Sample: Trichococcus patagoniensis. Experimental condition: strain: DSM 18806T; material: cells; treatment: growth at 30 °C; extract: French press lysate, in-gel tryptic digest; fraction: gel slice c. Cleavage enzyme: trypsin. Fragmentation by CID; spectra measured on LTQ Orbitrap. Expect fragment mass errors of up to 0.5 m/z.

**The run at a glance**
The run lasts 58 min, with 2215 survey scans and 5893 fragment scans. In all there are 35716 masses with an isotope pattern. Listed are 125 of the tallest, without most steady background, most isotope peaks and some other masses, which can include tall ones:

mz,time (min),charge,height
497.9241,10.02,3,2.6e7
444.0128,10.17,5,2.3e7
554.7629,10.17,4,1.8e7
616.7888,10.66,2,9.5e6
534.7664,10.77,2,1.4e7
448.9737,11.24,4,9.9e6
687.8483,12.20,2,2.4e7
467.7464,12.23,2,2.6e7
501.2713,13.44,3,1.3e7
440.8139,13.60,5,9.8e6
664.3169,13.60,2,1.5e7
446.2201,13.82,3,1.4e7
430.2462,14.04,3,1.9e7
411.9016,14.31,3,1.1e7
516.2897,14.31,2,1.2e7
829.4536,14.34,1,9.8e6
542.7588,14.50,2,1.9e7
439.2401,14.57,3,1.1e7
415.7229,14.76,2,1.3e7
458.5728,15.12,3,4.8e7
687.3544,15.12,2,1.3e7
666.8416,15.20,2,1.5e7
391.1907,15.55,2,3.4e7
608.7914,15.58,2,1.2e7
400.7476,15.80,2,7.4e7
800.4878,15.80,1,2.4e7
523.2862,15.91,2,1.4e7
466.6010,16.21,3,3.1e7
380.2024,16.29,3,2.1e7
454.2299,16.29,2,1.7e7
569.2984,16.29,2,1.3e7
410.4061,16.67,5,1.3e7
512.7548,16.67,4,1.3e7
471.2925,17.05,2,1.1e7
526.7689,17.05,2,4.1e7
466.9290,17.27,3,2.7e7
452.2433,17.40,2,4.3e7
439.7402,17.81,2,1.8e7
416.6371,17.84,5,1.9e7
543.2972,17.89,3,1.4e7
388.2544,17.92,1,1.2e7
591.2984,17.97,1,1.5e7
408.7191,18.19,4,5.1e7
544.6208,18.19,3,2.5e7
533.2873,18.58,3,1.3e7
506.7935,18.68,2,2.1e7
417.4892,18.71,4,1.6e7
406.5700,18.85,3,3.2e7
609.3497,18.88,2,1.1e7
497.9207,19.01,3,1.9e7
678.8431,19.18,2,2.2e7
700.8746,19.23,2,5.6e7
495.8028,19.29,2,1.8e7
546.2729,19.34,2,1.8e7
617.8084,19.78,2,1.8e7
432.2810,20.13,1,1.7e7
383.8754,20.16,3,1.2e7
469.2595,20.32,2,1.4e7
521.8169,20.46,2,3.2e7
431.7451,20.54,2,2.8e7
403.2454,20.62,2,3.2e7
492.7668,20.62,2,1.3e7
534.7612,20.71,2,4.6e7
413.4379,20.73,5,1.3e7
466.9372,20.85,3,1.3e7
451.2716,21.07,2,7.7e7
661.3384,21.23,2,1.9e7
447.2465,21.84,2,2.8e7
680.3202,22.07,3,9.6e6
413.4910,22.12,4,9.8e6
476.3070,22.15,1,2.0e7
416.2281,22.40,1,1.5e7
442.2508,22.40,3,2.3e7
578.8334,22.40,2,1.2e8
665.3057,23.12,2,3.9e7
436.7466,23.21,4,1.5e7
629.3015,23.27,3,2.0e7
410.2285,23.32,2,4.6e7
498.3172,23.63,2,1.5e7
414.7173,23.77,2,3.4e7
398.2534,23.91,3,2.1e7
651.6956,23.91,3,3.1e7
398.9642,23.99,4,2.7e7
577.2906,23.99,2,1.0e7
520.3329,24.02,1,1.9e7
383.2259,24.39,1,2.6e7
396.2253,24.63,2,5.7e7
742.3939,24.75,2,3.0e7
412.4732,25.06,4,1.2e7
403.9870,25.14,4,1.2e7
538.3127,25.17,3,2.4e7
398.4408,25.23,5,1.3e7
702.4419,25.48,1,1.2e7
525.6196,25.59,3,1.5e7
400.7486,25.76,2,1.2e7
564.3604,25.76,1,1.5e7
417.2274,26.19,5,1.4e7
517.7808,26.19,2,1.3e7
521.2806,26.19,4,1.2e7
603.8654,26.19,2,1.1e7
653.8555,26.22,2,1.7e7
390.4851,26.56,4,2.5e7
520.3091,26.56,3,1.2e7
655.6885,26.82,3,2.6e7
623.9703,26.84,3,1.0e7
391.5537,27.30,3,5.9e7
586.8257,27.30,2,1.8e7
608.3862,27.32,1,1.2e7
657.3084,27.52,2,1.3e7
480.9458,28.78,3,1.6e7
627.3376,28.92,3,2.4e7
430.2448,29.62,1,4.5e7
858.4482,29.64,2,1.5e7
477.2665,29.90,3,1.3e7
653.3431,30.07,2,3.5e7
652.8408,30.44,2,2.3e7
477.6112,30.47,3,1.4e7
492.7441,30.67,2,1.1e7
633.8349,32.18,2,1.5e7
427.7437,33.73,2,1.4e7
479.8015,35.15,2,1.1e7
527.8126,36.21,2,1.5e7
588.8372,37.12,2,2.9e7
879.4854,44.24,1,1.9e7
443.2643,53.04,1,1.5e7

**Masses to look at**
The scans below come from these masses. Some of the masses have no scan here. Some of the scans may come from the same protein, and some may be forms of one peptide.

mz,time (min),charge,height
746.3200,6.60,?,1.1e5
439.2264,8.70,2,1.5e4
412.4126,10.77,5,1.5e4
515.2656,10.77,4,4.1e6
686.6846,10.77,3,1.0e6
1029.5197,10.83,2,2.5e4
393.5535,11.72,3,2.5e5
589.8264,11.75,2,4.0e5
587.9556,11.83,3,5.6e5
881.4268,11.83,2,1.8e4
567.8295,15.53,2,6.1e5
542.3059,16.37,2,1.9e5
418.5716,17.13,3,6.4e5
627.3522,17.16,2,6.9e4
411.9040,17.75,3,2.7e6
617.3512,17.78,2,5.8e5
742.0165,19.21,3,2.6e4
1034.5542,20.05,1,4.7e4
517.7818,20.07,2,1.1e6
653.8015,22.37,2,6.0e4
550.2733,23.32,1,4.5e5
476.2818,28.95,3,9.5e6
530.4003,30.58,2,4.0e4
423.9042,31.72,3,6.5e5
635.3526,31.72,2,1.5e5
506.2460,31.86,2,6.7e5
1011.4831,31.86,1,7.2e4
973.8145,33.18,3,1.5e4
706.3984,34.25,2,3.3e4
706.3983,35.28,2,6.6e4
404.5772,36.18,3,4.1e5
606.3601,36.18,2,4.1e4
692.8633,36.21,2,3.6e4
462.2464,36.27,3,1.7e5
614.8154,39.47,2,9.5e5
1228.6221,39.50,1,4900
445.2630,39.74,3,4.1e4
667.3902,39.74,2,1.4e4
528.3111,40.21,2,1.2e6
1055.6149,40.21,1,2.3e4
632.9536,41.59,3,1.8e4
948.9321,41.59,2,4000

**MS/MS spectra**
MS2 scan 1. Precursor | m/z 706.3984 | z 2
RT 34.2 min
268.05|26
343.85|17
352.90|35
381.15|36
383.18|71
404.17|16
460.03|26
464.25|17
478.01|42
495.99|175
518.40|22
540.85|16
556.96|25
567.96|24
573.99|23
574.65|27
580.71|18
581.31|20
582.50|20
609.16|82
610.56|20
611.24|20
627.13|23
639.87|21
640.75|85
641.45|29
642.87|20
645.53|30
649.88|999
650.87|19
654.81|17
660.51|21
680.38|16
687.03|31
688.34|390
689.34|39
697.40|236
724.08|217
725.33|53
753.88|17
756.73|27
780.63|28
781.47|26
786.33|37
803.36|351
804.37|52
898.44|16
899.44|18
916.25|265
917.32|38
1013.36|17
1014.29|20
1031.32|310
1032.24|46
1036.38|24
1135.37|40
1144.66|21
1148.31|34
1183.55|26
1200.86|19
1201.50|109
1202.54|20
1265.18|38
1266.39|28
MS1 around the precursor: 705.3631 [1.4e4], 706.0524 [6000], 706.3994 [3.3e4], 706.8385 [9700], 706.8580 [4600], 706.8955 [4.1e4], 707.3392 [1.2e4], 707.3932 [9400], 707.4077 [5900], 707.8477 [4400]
Interpretation: IPGIDIN[+0.9840]GLNGTVK, 98%
Protein: Oligopeptide transport system permease protein (C8U37_10836, A0A2T5IKX8)
Peak assignments: b3 268.05, b4 381.15, b5-H2O 478.01, b5 495.99, b6 609.16, y13-H2O++ 640.75, y13++ 649.88, y7 688.34, y7 iso1 689.34, p-H2O++ 697.40, b7 724.08, y8-NH3 786.33, y8 803.36, y8 iso1 804.37, y9 916.25, y9 iso1 917.32, y10 1031.32, y10 iso1 1032.24, b12-H2O 1148.31, y12-H2O 1183.55, y12 1201.50, y12 iso1 1202.54

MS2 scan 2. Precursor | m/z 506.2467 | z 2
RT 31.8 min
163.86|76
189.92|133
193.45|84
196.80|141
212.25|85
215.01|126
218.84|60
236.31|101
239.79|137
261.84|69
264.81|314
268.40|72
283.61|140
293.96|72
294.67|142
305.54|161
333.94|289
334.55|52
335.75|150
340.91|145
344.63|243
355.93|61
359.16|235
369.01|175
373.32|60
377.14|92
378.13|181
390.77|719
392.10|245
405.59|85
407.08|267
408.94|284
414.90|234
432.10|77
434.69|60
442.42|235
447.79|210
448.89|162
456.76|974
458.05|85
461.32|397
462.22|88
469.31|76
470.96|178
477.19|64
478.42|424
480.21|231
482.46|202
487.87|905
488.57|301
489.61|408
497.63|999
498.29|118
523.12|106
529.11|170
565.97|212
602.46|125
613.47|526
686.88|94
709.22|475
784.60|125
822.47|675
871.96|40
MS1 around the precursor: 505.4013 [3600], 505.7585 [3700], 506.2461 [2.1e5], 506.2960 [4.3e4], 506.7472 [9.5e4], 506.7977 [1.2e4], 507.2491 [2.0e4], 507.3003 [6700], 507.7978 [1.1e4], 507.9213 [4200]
Interpretation: [+42.0106]-M[+15.9949]ISVNDFK, 90%
Protein: Elongation factor P (efp, A0A2T5IKH2)
Peak assignments: b1 189.92, y2 293.96, y3-NH3 392.10, y3 408.94, p-H2O++ 497.63, y4 523.12, y6 709.22, y7 822.47

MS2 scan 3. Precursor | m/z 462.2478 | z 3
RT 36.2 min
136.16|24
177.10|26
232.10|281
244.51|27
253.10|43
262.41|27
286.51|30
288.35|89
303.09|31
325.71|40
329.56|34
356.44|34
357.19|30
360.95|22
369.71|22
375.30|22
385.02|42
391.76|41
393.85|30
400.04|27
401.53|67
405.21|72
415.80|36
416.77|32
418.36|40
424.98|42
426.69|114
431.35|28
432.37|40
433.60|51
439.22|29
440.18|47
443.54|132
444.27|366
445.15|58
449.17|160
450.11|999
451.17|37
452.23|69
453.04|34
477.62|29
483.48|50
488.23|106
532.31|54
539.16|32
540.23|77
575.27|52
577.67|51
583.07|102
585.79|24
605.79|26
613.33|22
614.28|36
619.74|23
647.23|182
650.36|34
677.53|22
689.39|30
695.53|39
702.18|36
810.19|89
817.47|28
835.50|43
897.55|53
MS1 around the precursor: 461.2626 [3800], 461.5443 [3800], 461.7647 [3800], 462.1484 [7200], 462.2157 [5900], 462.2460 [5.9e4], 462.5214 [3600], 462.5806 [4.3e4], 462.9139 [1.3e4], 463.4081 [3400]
Interpretation: REVFDYSSLIR, 99%
Protein: Purine operon repressor PurR (C8U37_10353, A0A2T5IPD0)
Peak assignments: imm. Y 136.16, y5++ or y2 288.35, a3 357.19, y6++ 369.71, b7++ 449.17, y4 488.23, b4 532.31, y5 575.27, b5 647.23, b6 810.19

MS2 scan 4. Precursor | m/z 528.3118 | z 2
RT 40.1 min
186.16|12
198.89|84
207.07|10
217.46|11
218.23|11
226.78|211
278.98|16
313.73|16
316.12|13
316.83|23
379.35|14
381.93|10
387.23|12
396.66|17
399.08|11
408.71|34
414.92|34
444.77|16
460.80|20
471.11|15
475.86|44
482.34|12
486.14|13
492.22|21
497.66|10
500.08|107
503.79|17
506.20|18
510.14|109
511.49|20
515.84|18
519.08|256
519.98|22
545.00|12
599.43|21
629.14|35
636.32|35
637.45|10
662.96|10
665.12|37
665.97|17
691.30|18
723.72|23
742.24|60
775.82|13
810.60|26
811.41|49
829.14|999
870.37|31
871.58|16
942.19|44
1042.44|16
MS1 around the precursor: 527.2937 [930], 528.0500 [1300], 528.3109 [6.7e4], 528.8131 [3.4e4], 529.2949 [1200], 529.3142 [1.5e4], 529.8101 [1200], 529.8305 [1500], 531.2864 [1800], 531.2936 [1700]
Interpretation: LISLTYFAK, 99%
Protein: Purine operon repressor PurR (C8U37_10353, A0A2T5IPD0)
Peak assignments: a2 198.89, b2 226.78, y7++ 414.92, a5 500.08, b5-H2O 510.14, p-H2O++ 519.08, y5 629.14, y6 742.24, y7 829.14, y8 942.19

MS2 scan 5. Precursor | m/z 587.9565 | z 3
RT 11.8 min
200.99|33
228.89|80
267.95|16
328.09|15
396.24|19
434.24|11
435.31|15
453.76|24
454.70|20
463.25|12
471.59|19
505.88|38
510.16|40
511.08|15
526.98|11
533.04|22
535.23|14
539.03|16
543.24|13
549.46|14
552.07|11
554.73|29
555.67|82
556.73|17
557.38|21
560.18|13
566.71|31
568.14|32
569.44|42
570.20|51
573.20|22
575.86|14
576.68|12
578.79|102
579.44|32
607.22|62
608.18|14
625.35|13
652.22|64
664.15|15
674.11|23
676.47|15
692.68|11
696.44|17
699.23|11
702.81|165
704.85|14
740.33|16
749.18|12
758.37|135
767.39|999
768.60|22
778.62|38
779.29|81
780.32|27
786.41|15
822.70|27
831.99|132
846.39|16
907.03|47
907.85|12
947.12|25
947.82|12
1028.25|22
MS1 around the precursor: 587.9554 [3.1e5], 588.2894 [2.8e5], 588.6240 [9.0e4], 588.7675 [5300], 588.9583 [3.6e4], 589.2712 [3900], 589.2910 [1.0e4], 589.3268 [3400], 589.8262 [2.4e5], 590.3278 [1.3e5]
Interpretation: VEETEPGIKGDTASGGSK, 99%
Protein: Elongation factor P (efp, A0A2T5IKH2)
Peak assignments: a2 200.99, b2 228.89, y7 607.22, y7 iso1 608.18, y14++ 652.22, y15++ 702.81, y16-H2O++ 758.37, y16++ 767.39, y9 779.29, y9 iso1 780.32, y17-H2O++ 822.70, y17++ 831.99

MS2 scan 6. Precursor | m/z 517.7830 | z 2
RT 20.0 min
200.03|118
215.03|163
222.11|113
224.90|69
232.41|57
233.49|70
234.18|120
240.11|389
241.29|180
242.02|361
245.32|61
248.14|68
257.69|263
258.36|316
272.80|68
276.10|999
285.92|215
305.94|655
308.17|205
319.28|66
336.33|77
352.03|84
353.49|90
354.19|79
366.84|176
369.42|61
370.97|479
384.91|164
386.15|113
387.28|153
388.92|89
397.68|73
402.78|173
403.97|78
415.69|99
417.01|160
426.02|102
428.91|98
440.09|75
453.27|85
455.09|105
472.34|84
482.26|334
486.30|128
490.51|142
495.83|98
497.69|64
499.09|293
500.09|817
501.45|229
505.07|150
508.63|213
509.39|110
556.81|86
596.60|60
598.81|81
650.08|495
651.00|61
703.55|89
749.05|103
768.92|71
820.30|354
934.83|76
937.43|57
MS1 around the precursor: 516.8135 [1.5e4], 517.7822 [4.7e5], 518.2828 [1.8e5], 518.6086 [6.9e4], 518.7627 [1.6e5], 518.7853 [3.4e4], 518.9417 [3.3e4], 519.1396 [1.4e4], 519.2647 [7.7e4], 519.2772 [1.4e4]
Interpretation: VDAVMTVATK, 95%
Protein: Purine operon repressor PurR (C8U37_10353, A0A2T5IPD0)
Peak assignments: b2 215.03, y2 248.14, b3 285.92, b4 384.91, p-H2O++ 508.63, y6 650.08, y6 iso1 651.00, y7 749.05, y8 820.30

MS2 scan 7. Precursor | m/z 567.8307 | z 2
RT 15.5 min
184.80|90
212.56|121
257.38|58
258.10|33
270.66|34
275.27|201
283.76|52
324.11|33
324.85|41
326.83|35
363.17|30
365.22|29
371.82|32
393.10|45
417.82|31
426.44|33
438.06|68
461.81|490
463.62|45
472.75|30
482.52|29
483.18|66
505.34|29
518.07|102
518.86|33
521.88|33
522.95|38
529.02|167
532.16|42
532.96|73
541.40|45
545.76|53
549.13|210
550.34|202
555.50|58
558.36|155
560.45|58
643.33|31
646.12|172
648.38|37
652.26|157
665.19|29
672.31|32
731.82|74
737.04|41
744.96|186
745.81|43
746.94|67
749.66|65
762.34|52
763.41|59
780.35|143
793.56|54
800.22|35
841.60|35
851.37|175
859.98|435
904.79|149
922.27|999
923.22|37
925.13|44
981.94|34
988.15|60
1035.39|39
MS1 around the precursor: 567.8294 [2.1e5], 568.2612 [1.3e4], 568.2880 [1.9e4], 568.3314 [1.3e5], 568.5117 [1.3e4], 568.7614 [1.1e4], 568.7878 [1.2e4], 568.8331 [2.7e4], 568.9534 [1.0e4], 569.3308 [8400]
Interpretation: VIAAQYVDKK, 99%
Protein: Purine operon repressor PurR (C8U37_10353, A0A2T5IPD0)
Peak assignments: a2 184.80, y2-NH3 258.10, y2 275.27, y8++ 461.81, b5 483.18, y9++ 518.07, b6 646.12, y5 652.26, y6-H2O 762.34, y6 780.35, y7 851.37, b8 859.98, y8 922.27, y8 iso1 923.22, y9 1035.39

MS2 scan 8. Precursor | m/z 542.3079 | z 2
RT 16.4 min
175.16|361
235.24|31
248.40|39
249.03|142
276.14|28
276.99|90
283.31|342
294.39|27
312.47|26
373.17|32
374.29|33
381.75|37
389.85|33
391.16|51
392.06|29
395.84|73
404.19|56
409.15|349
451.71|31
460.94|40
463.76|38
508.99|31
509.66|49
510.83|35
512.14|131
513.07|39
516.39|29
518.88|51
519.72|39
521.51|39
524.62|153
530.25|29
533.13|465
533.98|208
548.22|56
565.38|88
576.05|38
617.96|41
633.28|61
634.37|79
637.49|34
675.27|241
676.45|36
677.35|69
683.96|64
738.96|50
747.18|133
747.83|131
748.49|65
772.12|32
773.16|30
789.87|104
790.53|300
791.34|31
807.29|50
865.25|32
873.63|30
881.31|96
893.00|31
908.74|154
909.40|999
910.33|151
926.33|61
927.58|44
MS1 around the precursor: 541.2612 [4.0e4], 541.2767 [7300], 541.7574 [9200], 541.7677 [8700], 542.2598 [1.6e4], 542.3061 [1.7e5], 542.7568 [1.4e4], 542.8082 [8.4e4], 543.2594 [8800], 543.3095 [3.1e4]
Interpretation: YLLERPHR, 99%
Protein: Purine operon repressor PurR (C8U37_10353, A0A2T5IPD0)
Peak assignments: y1 175.16, a2 249.03, b2 276.99, y4++ 283.31, y3-H2O 391.16, y3 409.15, p-H2O++ 533.13, y4-NH3 548.22, y4 565.38, b5 675.27, b5 iso1 676.45, y5-NH3 677.35, y6 807.29, b7 909.40, b7 iso1 910.33

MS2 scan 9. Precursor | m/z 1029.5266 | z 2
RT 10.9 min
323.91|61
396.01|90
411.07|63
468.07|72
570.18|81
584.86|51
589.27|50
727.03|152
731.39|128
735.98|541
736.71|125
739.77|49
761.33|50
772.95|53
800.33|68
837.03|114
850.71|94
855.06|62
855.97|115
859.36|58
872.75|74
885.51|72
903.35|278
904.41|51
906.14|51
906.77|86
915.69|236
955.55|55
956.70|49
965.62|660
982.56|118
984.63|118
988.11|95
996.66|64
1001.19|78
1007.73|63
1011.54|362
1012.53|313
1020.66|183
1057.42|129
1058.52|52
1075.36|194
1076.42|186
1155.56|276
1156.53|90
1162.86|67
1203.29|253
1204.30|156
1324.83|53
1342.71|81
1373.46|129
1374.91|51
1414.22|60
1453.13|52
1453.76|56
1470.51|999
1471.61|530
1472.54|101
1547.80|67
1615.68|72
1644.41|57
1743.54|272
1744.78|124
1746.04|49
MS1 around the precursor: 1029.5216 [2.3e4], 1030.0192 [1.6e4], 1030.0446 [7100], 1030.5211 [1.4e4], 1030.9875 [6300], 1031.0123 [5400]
Compared with scan 5, the neutral mass is about 296.19 Da heavier. Moved by the same mass, divided by the ion's charge: that scan's y7 to 903.35 (y10 here), y9 to 1075.36 (y12 here), y14++ to 800.33 (y17++ here), y15++ to 850.71 (y18++ here), y16++ to 915.69 (y19++ here).
Interpretation: VEETEPGIKGDTASGGSKPAK, 99%
Protein: Elongation factor P (efp, A0A2T5IKH2)
Peak assignments: b5-H2O or y6-NH3 570.18, y8 731.39, y16++ 735.98, y17++ 800.33, y18++ 850.71, b8 855.06, y10-H2O 885.51, y10 903.35, y10 iso1 904.41, y19++ 915.69, y11-NH3 1001.19, p-H2O++ 1020.66, y12-H2O 1057.42, y12-H2O iso1 1058.52, y12 1075.36, b11 1155.56, b11 iso1 1156.53, y13 1203.29, y13 iso1 1204.30, y15 1373.46, y16 1470.51, b17 1615.68, b18 1743.54

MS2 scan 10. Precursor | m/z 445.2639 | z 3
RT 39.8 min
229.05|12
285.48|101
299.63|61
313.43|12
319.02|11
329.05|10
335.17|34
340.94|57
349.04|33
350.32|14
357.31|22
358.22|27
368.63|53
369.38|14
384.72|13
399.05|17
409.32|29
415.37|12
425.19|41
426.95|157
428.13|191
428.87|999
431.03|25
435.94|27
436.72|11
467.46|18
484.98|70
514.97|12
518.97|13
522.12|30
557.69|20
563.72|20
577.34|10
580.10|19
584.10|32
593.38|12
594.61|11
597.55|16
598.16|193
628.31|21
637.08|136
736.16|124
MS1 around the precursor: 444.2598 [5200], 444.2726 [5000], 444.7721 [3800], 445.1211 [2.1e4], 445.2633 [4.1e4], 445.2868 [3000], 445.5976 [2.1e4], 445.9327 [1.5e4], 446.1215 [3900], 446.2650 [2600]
Interpretation: GSKVLIVDDFLK, 90%
Protein: Purine operon repressor PurR (C8U37_10353, A0A2T5IPD0)
Peak assignments: b6++ 299.63, b7++ 349.04, y6++ 368.63, y7++ 425.19, b5 484.98, y4 522.12, b6 598.16, y5 637.08, y6 736.16

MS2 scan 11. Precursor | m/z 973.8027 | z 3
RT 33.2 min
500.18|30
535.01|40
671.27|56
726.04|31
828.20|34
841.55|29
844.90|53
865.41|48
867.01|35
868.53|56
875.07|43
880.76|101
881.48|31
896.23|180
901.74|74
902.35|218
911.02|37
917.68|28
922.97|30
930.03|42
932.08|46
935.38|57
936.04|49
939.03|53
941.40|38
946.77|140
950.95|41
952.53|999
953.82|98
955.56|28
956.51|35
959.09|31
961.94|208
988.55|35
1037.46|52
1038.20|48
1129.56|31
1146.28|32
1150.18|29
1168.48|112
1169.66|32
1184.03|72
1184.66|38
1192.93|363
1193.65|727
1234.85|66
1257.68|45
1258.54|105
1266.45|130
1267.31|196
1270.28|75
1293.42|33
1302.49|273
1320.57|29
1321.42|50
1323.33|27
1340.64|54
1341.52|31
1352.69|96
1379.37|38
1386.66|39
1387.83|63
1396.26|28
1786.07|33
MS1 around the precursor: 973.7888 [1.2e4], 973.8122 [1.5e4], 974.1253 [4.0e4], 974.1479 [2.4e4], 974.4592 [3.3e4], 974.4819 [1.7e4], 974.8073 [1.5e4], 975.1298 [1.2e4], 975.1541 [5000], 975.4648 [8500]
Interpretation: NTTAM[+15.9949]PTITKDLFETASESSMQDKEK, 90%
Protein: Oligopeptide transport system permease protein (C8U37_10836, A0A2T5IKX8)
Peak assignments: b13++ 726.04, y24-H2O+++ 896.23, y24+++ 902.35, y16++ 922.97, y8 952.53, y18++ 1037.46, y10 1168.48, y10 iso1 1169.66, y21++ 1192.93, b23++ 1258.54, y22++ 1266.45, y23++ 1302.49, y12 1340.64, y12 iso1 1341.52, y24++ 1352.69

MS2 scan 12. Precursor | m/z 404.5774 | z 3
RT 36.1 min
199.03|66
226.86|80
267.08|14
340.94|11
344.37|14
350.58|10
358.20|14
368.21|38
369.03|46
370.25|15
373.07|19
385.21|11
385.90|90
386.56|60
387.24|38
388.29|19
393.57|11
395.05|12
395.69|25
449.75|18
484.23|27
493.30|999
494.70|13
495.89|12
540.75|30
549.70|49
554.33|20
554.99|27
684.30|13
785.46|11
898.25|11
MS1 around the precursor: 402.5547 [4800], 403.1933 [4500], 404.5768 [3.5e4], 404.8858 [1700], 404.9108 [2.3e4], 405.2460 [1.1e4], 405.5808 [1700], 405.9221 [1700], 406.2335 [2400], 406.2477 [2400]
Relative to scan 4, the neutral mass is about 156.10 Da heavier. Shared peaks include that scan's b2. Moved by the same mass, divided by the ion's charge: that scan's y5 to 785.46 (y6 here), y7++ to 493.30 (y8++ here).
Interpretation: LISLTYFAKR, 99%
Protein: Purine operon repressor PurR (C8U37_10353, A0A2T5IPD0)
Peak assignments: b2 226.86, y8-H2O++ 484.23, y8++ 493.30, y9-H2O++ 540.75, y9++ 549.70, y6 785.46

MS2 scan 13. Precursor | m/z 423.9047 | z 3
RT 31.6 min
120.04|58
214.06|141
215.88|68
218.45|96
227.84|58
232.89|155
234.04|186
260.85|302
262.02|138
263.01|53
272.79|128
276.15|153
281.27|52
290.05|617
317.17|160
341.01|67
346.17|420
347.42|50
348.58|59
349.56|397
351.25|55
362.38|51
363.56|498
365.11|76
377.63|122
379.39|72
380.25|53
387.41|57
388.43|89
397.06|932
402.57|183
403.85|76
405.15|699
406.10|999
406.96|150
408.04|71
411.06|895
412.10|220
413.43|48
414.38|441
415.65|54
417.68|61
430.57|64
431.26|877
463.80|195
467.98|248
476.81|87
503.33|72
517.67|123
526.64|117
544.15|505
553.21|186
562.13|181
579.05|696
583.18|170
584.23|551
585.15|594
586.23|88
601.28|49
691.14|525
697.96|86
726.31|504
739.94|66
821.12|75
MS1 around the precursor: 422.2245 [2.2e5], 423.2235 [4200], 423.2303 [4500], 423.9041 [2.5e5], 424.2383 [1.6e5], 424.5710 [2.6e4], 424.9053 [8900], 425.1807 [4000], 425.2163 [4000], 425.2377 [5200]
Interpretation: VHNIDFLNVAK, 99%
Protein: Glycerol operon regulatory protein (C8U37_10381, A0A2T5IPE4)
Peak assignments: imm. F 120.04, y5++ 272.79, b5++ 290.05, y3 317.17, y6++ 346.17, b6++ 363.56, y7++ 403.85, y4 431.26, b9-H2O++ or y9++ 517.67, b9++ 526.64, y5 544.15, b10-H2O++ 553.21, b10++ 562.13, b5 579.05, y6 691.14, b6 726.31

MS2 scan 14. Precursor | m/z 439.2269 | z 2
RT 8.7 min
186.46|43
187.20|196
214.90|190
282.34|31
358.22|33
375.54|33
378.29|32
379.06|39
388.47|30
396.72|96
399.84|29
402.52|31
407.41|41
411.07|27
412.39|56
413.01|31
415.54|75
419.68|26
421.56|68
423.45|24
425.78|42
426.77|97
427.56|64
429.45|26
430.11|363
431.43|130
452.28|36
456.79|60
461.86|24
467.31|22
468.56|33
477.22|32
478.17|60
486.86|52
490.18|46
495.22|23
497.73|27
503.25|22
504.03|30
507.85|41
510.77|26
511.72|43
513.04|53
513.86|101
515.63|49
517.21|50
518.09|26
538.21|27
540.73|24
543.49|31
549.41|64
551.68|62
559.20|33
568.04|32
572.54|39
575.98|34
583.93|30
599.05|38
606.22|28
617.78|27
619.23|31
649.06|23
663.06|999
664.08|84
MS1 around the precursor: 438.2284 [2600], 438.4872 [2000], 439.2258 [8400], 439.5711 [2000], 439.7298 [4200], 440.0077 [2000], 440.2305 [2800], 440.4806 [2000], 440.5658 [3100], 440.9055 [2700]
Interpretation: TLGQSPM[+15.9949]K, 95%
Protein: Oligopeptide transport system permease protein (C8U37_10836, A0A2T5IKX8)
Peak assignments: b2 214.90, p-H2O++ 430.11, y6 663.06, y6 iso1 664.08

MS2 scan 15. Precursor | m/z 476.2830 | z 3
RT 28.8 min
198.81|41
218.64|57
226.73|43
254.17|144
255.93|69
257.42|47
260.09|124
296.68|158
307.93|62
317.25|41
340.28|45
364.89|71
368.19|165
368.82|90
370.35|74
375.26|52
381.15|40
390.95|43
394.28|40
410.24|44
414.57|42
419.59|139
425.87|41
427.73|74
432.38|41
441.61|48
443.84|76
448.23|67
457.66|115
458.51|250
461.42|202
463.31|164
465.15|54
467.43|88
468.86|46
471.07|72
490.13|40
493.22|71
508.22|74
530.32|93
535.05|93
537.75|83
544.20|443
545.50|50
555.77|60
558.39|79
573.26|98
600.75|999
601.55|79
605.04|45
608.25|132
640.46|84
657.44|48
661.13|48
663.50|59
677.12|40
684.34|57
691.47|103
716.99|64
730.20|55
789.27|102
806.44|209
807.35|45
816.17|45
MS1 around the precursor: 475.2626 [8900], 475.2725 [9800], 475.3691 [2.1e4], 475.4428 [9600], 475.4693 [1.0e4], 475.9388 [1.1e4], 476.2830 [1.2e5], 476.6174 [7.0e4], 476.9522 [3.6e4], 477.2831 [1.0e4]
Interpretation: unidentified

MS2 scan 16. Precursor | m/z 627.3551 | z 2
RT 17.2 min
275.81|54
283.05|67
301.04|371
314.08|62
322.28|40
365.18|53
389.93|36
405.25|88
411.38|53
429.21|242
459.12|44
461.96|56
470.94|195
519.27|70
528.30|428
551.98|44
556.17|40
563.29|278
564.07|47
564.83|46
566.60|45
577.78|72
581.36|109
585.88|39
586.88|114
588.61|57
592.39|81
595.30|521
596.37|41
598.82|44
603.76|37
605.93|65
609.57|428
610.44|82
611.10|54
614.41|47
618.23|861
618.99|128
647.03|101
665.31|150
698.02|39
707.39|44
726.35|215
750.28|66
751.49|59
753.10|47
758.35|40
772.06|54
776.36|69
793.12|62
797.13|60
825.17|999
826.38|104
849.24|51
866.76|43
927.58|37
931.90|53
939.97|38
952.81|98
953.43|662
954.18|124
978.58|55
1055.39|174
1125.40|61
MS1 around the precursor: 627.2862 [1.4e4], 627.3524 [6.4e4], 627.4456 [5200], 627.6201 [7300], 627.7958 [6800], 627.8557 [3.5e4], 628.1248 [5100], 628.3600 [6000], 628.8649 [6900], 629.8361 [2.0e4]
Interpretation: VVDFQHVKPGK, 99%
Protein: Elongation factor P (efp, A0A2T5IKH2)
Peak assignments: y3-H2O 283.05, y3 301.04, b3 314.08, y4 429.21, y8++ 470.94, y5 528.30, y10++ 577.78, p-H2O++ 618.23, y6 665.31, b6 726.35, y7-NH3 776.36, b7 825.17, b8 953.43, y9 1055.39

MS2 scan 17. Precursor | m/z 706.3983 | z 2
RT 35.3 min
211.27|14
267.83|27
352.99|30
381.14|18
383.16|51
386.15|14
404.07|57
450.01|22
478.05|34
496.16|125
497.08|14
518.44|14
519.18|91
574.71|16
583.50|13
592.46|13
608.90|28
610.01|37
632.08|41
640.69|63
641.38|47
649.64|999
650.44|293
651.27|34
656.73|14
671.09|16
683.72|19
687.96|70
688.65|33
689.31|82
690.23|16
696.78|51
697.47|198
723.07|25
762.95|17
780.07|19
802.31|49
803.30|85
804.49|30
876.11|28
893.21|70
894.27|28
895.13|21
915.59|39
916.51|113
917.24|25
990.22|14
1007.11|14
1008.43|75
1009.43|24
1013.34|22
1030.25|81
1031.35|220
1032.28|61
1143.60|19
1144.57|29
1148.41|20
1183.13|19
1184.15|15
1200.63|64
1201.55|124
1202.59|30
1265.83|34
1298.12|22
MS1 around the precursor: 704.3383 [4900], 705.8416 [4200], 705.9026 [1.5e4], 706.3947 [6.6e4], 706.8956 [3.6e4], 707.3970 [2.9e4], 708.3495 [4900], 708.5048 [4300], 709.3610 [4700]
Same precursor as scan 1. A modification may sit on another residue here, which would move the fragments between the two sites. The peaks in common include scan 1's b4, b5, y8, y9, y10, y12 and y13++.
Interpretation: IPGIDINGLN[+0.9840]GTVK, 98%
Protein: Oligopeptide transport system permease protein (C8U37_10836, A0A2T5IKX8)
Peak assignments: b4 381.14, y4 404.07, b5-H2O 478.05, b5 496.16, b5 iso1 497.08, y5 519.18, y13++ 649.64, y7 689.31, y7 iso1 690.23, p-H2O++ 697.47, y8 803.30, y8 iso1 804.49, y9 916.51, b10 1008.43, b10 iso1 1009.43, y10-H2O 1013.34, y10 1031.35, y10 iso1 1032.28, y11 1144.57, b12-H2O 1148.41, y12 1201.55, y12 iso1 1202.59

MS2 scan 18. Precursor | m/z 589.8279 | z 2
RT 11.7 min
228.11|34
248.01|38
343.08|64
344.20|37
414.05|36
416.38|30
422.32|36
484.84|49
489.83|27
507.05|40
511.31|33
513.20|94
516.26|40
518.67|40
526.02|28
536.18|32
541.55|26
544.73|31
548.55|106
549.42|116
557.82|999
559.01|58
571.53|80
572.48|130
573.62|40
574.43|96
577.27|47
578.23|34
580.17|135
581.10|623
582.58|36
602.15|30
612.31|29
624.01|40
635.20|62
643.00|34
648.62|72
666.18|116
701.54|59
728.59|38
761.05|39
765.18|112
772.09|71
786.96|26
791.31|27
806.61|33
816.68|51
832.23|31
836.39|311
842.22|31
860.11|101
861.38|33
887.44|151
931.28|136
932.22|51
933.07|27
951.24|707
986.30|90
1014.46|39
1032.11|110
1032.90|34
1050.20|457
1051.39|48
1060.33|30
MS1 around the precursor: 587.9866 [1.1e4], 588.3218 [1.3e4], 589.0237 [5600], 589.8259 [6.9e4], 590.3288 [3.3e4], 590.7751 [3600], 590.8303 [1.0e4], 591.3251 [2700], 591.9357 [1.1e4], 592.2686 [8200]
Interpretation: KVDAVM[+15.9949]TVATK, 99%
Protein: Purine operon repressor PurR (C8U37_10353, A0A2T5IPD0)
Peak assignments: b2 228.11, y2 248.01, b3 343.08, b4 414.05, b5 513.20, p-H2O++ 581.10, y6 666.18, b7 761.05, y7 765.18, y8 836.39, b8-H2O 842.22, b8 860.11, b9 931.28, b9 iso1 932.22, y9 951.24, b10-H2O 1014.46, y10 1050.20, y10 iso1 1051.39

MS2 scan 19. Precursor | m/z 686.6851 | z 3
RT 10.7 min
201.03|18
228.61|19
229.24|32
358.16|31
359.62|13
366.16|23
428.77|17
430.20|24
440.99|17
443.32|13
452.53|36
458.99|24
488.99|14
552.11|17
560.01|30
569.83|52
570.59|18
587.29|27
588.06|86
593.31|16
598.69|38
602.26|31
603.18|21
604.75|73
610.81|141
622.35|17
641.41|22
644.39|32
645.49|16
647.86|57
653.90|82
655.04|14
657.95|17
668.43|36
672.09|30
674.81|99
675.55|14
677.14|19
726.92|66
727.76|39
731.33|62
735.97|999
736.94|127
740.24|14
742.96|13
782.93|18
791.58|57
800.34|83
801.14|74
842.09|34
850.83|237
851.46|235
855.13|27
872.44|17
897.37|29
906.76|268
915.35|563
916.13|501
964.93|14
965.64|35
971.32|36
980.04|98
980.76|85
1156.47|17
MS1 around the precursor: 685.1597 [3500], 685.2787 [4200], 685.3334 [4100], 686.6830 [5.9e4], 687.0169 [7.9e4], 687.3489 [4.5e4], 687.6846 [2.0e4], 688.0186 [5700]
Same neutral mass as scan 9, at another charge and at about the same time. Shared peaks include scan 9's y8, y16++, y17++, y18++ and y19++.
Interpretation: VEETEPGIKGDTASGGSKPAK, 99%
Protein: Elongation factor P (efp, A0A2T5IKH2)
Peak assignments: b2 229.24, b3 358.16, y8++ 366.16, y6 587.29, b5 588.06, y13++ 602.26, y19+++ 610.81, y7 644.39, y7 iso1 645.49, y20+++ 653.90, y16-H2O++ 726.92, y8 731.33, y16++ 735.97, y17-H2O++ 791.58, y17++ 800.34, y18-H2O++ 842.09, y18++ 850.83, y19-H2O++ or y19-NH3++ 906.76, y19++ 915.35, y20++ 980.04

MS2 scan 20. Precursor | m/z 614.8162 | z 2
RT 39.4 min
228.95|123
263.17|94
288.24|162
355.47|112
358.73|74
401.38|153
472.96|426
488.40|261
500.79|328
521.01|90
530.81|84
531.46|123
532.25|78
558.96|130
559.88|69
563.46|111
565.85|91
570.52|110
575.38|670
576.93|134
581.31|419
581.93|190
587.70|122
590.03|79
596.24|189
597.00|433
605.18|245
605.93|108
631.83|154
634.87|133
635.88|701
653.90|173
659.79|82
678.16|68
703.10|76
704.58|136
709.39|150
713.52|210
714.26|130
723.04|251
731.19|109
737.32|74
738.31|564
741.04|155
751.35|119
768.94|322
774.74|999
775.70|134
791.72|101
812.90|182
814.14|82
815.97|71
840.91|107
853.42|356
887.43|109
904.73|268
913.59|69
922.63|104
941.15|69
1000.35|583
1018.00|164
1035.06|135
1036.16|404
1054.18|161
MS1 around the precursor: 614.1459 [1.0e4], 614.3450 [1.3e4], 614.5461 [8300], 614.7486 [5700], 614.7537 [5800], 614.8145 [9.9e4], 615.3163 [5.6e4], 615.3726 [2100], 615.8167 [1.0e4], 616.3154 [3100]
Interpretation: EVFDYSSLIR, 99%
Protein: Purine operon repressor PurR (C8U37_10353, A0A2T5IPD0)
Peak assignments: b2 228.95, y2 or y5++ 288.24, y3 401.38, b4-H2O 472.96, y4 488.40, y8++ 500.79, y5 575.38, p-H2O++ 605.93, y6 738.31, b6 741.04, y7 853.42, b8 941.15, y8 1000.35

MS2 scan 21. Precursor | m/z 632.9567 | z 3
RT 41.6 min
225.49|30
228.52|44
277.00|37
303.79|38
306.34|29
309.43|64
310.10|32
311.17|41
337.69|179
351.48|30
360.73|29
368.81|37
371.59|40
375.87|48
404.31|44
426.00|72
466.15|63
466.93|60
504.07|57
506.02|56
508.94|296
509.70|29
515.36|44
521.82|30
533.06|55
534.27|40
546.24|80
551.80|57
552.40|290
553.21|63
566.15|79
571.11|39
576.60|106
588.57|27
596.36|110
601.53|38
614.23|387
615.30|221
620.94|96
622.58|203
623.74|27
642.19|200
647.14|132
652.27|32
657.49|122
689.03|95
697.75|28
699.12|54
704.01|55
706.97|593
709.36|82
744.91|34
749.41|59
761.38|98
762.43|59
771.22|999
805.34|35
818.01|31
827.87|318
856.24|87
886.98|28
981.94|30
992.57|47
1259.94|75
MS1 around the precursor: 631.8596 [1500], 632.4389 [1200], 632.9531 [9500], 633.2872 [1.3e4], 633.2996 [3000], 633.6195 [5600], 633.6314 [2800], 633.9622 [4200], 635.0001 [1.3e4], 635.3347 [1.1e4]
Interpretation: EIIEEMC[+57.0215]EIMNSKDR, 99%
Protein: Purine operon repressor PurR (C8U37_10353, A0A2T5IPD0)
Peak assignments: b8-H2O++ or y12-H2O+++ 508.94, y13+++ 552.40, y9++ 576.60, b5-H2O 596.36, b5 614.23, y10++ 642.19, y11++ 706.97, y12++ 771.22, y13++ 827.87, y8 992.57

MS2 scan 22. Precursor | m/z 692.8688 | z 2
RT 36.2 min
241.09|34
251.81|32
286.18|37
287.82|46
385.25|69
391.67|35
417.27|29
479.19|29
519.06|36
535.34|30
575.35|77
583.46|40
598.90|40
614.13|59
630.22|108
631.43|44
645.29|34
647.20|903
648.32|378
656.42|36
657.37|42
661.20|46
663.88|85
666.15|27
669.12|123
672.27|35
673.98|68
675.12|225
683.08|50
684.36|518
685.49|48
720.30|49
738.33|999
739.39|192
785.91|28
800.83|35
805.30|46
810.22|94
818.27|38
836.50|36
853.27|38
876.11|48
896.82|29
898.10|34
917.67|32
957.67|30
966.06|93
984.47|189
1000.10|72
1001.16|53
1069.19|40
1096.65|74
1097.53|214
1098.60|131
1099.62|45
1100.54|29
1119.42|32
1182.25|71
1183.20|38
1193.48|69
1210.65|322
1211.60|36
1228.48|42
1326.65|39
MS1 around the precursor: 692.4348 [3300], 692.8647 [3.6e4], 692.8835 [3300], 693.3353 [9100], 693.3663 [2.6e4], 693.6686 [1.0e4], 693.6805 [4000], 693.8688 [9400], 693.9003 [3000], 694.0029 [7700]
Same neutral mass as scan 3, in a different charge state and at about the same time. Shared peaks include that scan's b5, b6 and y5.
Interpretation: REVFDYSSLIR, 99%
Protein: Purine operon repressor PurR (C8U37_10353, A0A2T5IPD0)
Peak assignments: b2 286.18, b3 385.25, y5 575.35, b5-NH3 630.22, b5 647.20, b5 iso1 648.32, y6 738.33, y6 iso1 739.39, b6 810.22, y7-NH3 836.50, b8 984.47, b9 1097.53, b9 iso1 1098.60, b10-NH3 1193.48, b10 1210.65

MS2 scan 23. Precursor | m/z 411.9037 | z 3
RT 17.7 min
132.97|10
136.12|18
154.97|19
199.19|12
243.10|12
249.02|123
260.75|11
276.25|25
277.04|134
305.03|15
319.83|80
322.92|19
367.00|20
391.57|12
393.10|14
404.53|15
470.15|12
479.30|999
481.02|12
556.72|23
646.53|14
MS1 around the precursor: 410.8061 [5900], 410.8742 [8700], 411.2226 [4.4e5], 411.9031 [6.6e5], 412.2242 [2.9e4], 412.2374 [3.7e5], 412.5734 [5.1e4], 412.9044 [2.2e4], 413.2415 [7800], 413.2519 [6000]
Interpretation: YIPTITKGNAR, 60%; anything else, 40%
Protein: Purine operon repressor PurR (C8U37_10353, A0A2T5IPD0), if the peptide is right
Peak assignments: a2 249.02, b2 277.04, y9+++ 319.83, y9++ 479.30

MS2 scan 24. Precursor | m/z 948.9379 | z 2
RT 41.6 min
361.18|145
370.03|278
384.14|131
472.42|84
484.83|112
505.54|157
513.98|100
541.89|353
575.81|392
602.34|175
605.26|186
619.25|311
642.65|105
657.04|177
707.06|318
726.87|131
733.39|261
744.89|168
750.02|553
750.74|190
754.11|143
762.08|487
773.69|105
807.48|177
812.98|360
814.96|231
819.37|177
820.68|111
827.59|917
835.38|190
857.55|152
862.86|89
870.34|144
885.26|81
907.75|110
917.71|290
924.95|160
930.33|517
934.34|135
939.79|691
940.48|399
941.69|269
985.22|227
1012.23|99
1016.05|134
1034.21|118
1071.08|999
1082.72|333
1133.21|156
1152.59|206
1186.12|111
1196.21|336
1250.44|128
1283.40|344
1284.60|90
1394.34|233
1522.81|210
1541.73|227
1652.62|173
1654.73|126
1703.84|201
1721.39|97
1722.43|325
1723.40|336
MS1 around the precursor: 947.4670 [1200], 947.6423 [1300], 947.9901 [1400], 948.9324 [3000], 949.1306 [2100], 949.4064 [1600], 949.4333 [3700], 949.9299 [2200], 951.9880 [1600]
Interpretation: EIIEEMC[+57.0215]EIMNSKDR, 99%
Protein: Purine operon repressor PurR (C8U37_10353, A0A2T5IPD0)
Peak assignments: y5 619.25, y11++ 707.06, y6 750.02, y13++ 827.59, p-H2O++ 939.79, b8 1034.21, y9 1152.59, a10 1250.44, y10 1283.40, y12 1541.73, y13 1654.73, b14 1722.43, b14 iso1 1723.40

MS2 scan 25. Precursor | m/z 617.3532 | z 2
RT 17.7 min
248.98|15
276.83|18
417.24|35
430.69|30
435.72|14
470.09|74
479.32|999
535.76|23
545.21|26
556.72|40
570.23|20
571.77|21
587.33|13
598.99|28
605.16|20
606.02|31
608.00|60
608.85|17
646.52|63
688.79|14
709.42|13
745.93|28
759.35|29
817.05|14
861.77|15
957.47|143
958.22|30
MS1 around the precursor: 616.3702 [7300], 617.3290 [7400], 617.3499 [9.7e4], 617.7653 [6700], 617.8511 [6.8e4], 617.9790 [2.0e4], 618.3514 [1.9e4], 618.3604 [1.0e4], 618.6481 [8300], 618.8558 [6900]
Interpretation: YIPTITKGNAR, 99%
Protein: Purine operon repressor PurR (C8U37_10353, A0A2T5IPD0)
Peak assignments: y4 417.24, y8++ 430.69, y9++ 479.32, y10++ 535.76, y5 545.21, b5-H2O 570.23, y7 759.35, y9 957.47

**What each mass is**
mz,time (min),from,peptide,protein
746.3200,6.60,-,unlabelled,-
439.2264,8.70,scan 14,TLGQSPM[+15.9949]K,Oligopeptide transport system permease protein (A0A2T5IKX8)
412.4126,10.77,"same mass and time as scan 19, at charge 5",VEETEPGIKGDTASGGSKPAK,efp
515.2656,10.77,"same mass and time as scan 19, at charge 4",VEETEPGIKGDTASGGSKPAK,efp
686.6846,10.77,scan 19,VEETEPGIKGDTASGGSKPAK,efp
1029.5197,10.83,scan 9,VEETEPGIKGDTASGGSKPAK,efp
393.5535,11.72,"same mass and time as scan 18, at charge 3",KVDAVM[+15.9949]TVATK,Purine operon repressor PurR (A0A2T5IPD0)
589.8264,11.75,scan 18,KVDAVM[+15.9949]TVATK,Purine operon repressor PurR (A0A2T5IPD0)
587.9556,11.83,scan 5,VEETEPGIKGDTASGGSK,efp
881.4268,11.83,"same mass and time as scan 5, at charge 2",VEETEPGIKGDTASGGSK,efp
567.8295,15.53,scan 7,VIAAQYVDKK,Purine operon repressor PurR (A0A2T5IPD0)
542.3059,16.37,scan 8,YLLERPHR,Purine operon repressor PurR (A0A2T5IPD0)
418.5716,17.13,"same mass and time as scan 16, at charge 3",VVDFQHVKPGK,efp
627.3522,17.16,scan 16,VVDFQHVKPGK,efp
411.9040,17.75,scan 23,YIPTITKGNAR (uncertain),"Purine operon repressor PurR (A0A2T5IPD0), if the peptide is right"
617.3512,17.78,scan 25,YIPTITKGNAR,Purine operon repressor PurR (A0A2T5IPD0)
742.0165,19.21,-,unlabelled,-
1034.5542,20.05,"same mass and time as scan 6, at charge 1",VDAVMTVATK,Purine operon repressor PurR (A0A2T5IPD0)
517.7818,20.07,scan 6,VDAVMTVATK,Purine operon repressor PurR (A0A2T5IPD0)
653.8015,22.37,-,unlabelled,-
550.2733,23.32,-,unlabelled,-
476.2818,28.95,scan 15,unlabelled,-
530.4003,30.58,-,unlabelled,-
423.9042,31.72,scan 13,VHNIDFLNVAK,Glycerol operon regulatory protein (A0A2T5IPE4)
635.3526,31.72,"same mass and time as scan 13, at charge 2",VHNIDFLNVAK,Glycerol operon regulatory protein (A0A2T5IPE4)
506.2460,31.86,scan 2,[+42.0106]-M[+15.9949]ISVNDFK,efp
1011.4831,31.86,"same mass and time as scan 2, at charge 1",[+42.0106]-M[+15.9949]ISVNDFK,efp
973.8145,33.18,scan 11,NTTAM[+15.9949]PTITKDLFETASESSMQDKEK,Oligopeptide transport system permease protein (A0A2T5IKX8)
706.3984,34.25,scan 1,IPGIDIN[+0.9840]GLNGTVK,Oligopeptide transport system permease protein (A0A2T5IKX8)
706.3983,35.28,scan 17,IPGIDINGLN[+0.9840]GTVK,Oligopeptide transport system permease protein (A0A2T5IKX8)
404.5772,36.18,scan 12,LISLTYFAKR,Purine operon repressor PurR (A0A2T5IPD0)
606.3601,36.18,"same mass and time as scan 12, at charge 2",LISLTYFAKR,Purine operon repressor PurR (A0A2T5IPD0)
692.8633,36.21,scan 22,REVFDYSSLIR,Purine operon repressor PurR (A0A2T5IPD0)
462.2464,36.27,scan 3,REVFDYSSLIR,Purine operon repressor PurR (A0A2T5IPD0)
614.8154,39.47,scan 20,EVFDYSSLIR,Purine operon repressor PurR (A0A2T5IPD0)
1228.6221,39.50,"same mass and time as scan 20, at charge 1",EVFDYSSLIR,Purine operon repressor PurR (A0A2T5IPD0)
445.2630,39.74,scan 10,GSKVLIVDDFLK,Purine operon repressor PurR (A0A2T5IPD0)
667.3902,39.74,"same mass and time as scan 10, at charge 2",GSKVLIVDDFLK,Purine operon repressor PurR (A0A2T5IPD0)
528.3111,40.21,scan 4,LISLTYFAK,Purine operon repressor PurR (A0A2T5IPD0)
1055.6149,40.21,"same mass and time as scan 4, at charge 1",LISLTYFAK,Purine operon repressor PurR (A0A2T5IPD0)
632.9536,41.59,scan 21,EIIEEMC[+57.0215]EIMNSKDR,Purine operon repressor PurR (A0A2T5IPD0)
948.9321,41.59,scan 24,EIIEEMC[+57.0215]EIMNSKDR,Purine operon repressor PurR (A0A2T5IPD0)

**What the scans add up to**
- Scans 1, 11, 14 and 17: 3 peptides of Oligopeptide transport system permease protein (C8U37_10836, A0A2T5IKX8). These scans cover residues 8-33, 94-107 and 246-253 of its 348 residues.
- Scans 2, 5, 9, 16 and 19: 4 peptides of Elongation factor P (efp, A0A2T5IKH2). These scans cover residues 1-8, 22-32 and 133-153 of its 185 residues.
- Scans 3, 4, 6, 7, 8, 10, 12, 18, 20, 21, 22, 24 and 25: 11 peptides of Purine operon repressor PurR (C8U37_10353, A0A2T5IPD0). These scans cover residues 15-32, 71-96, 121-140, 196-207 and 241-251 of its 275 residues. Scan 23 may belong here too.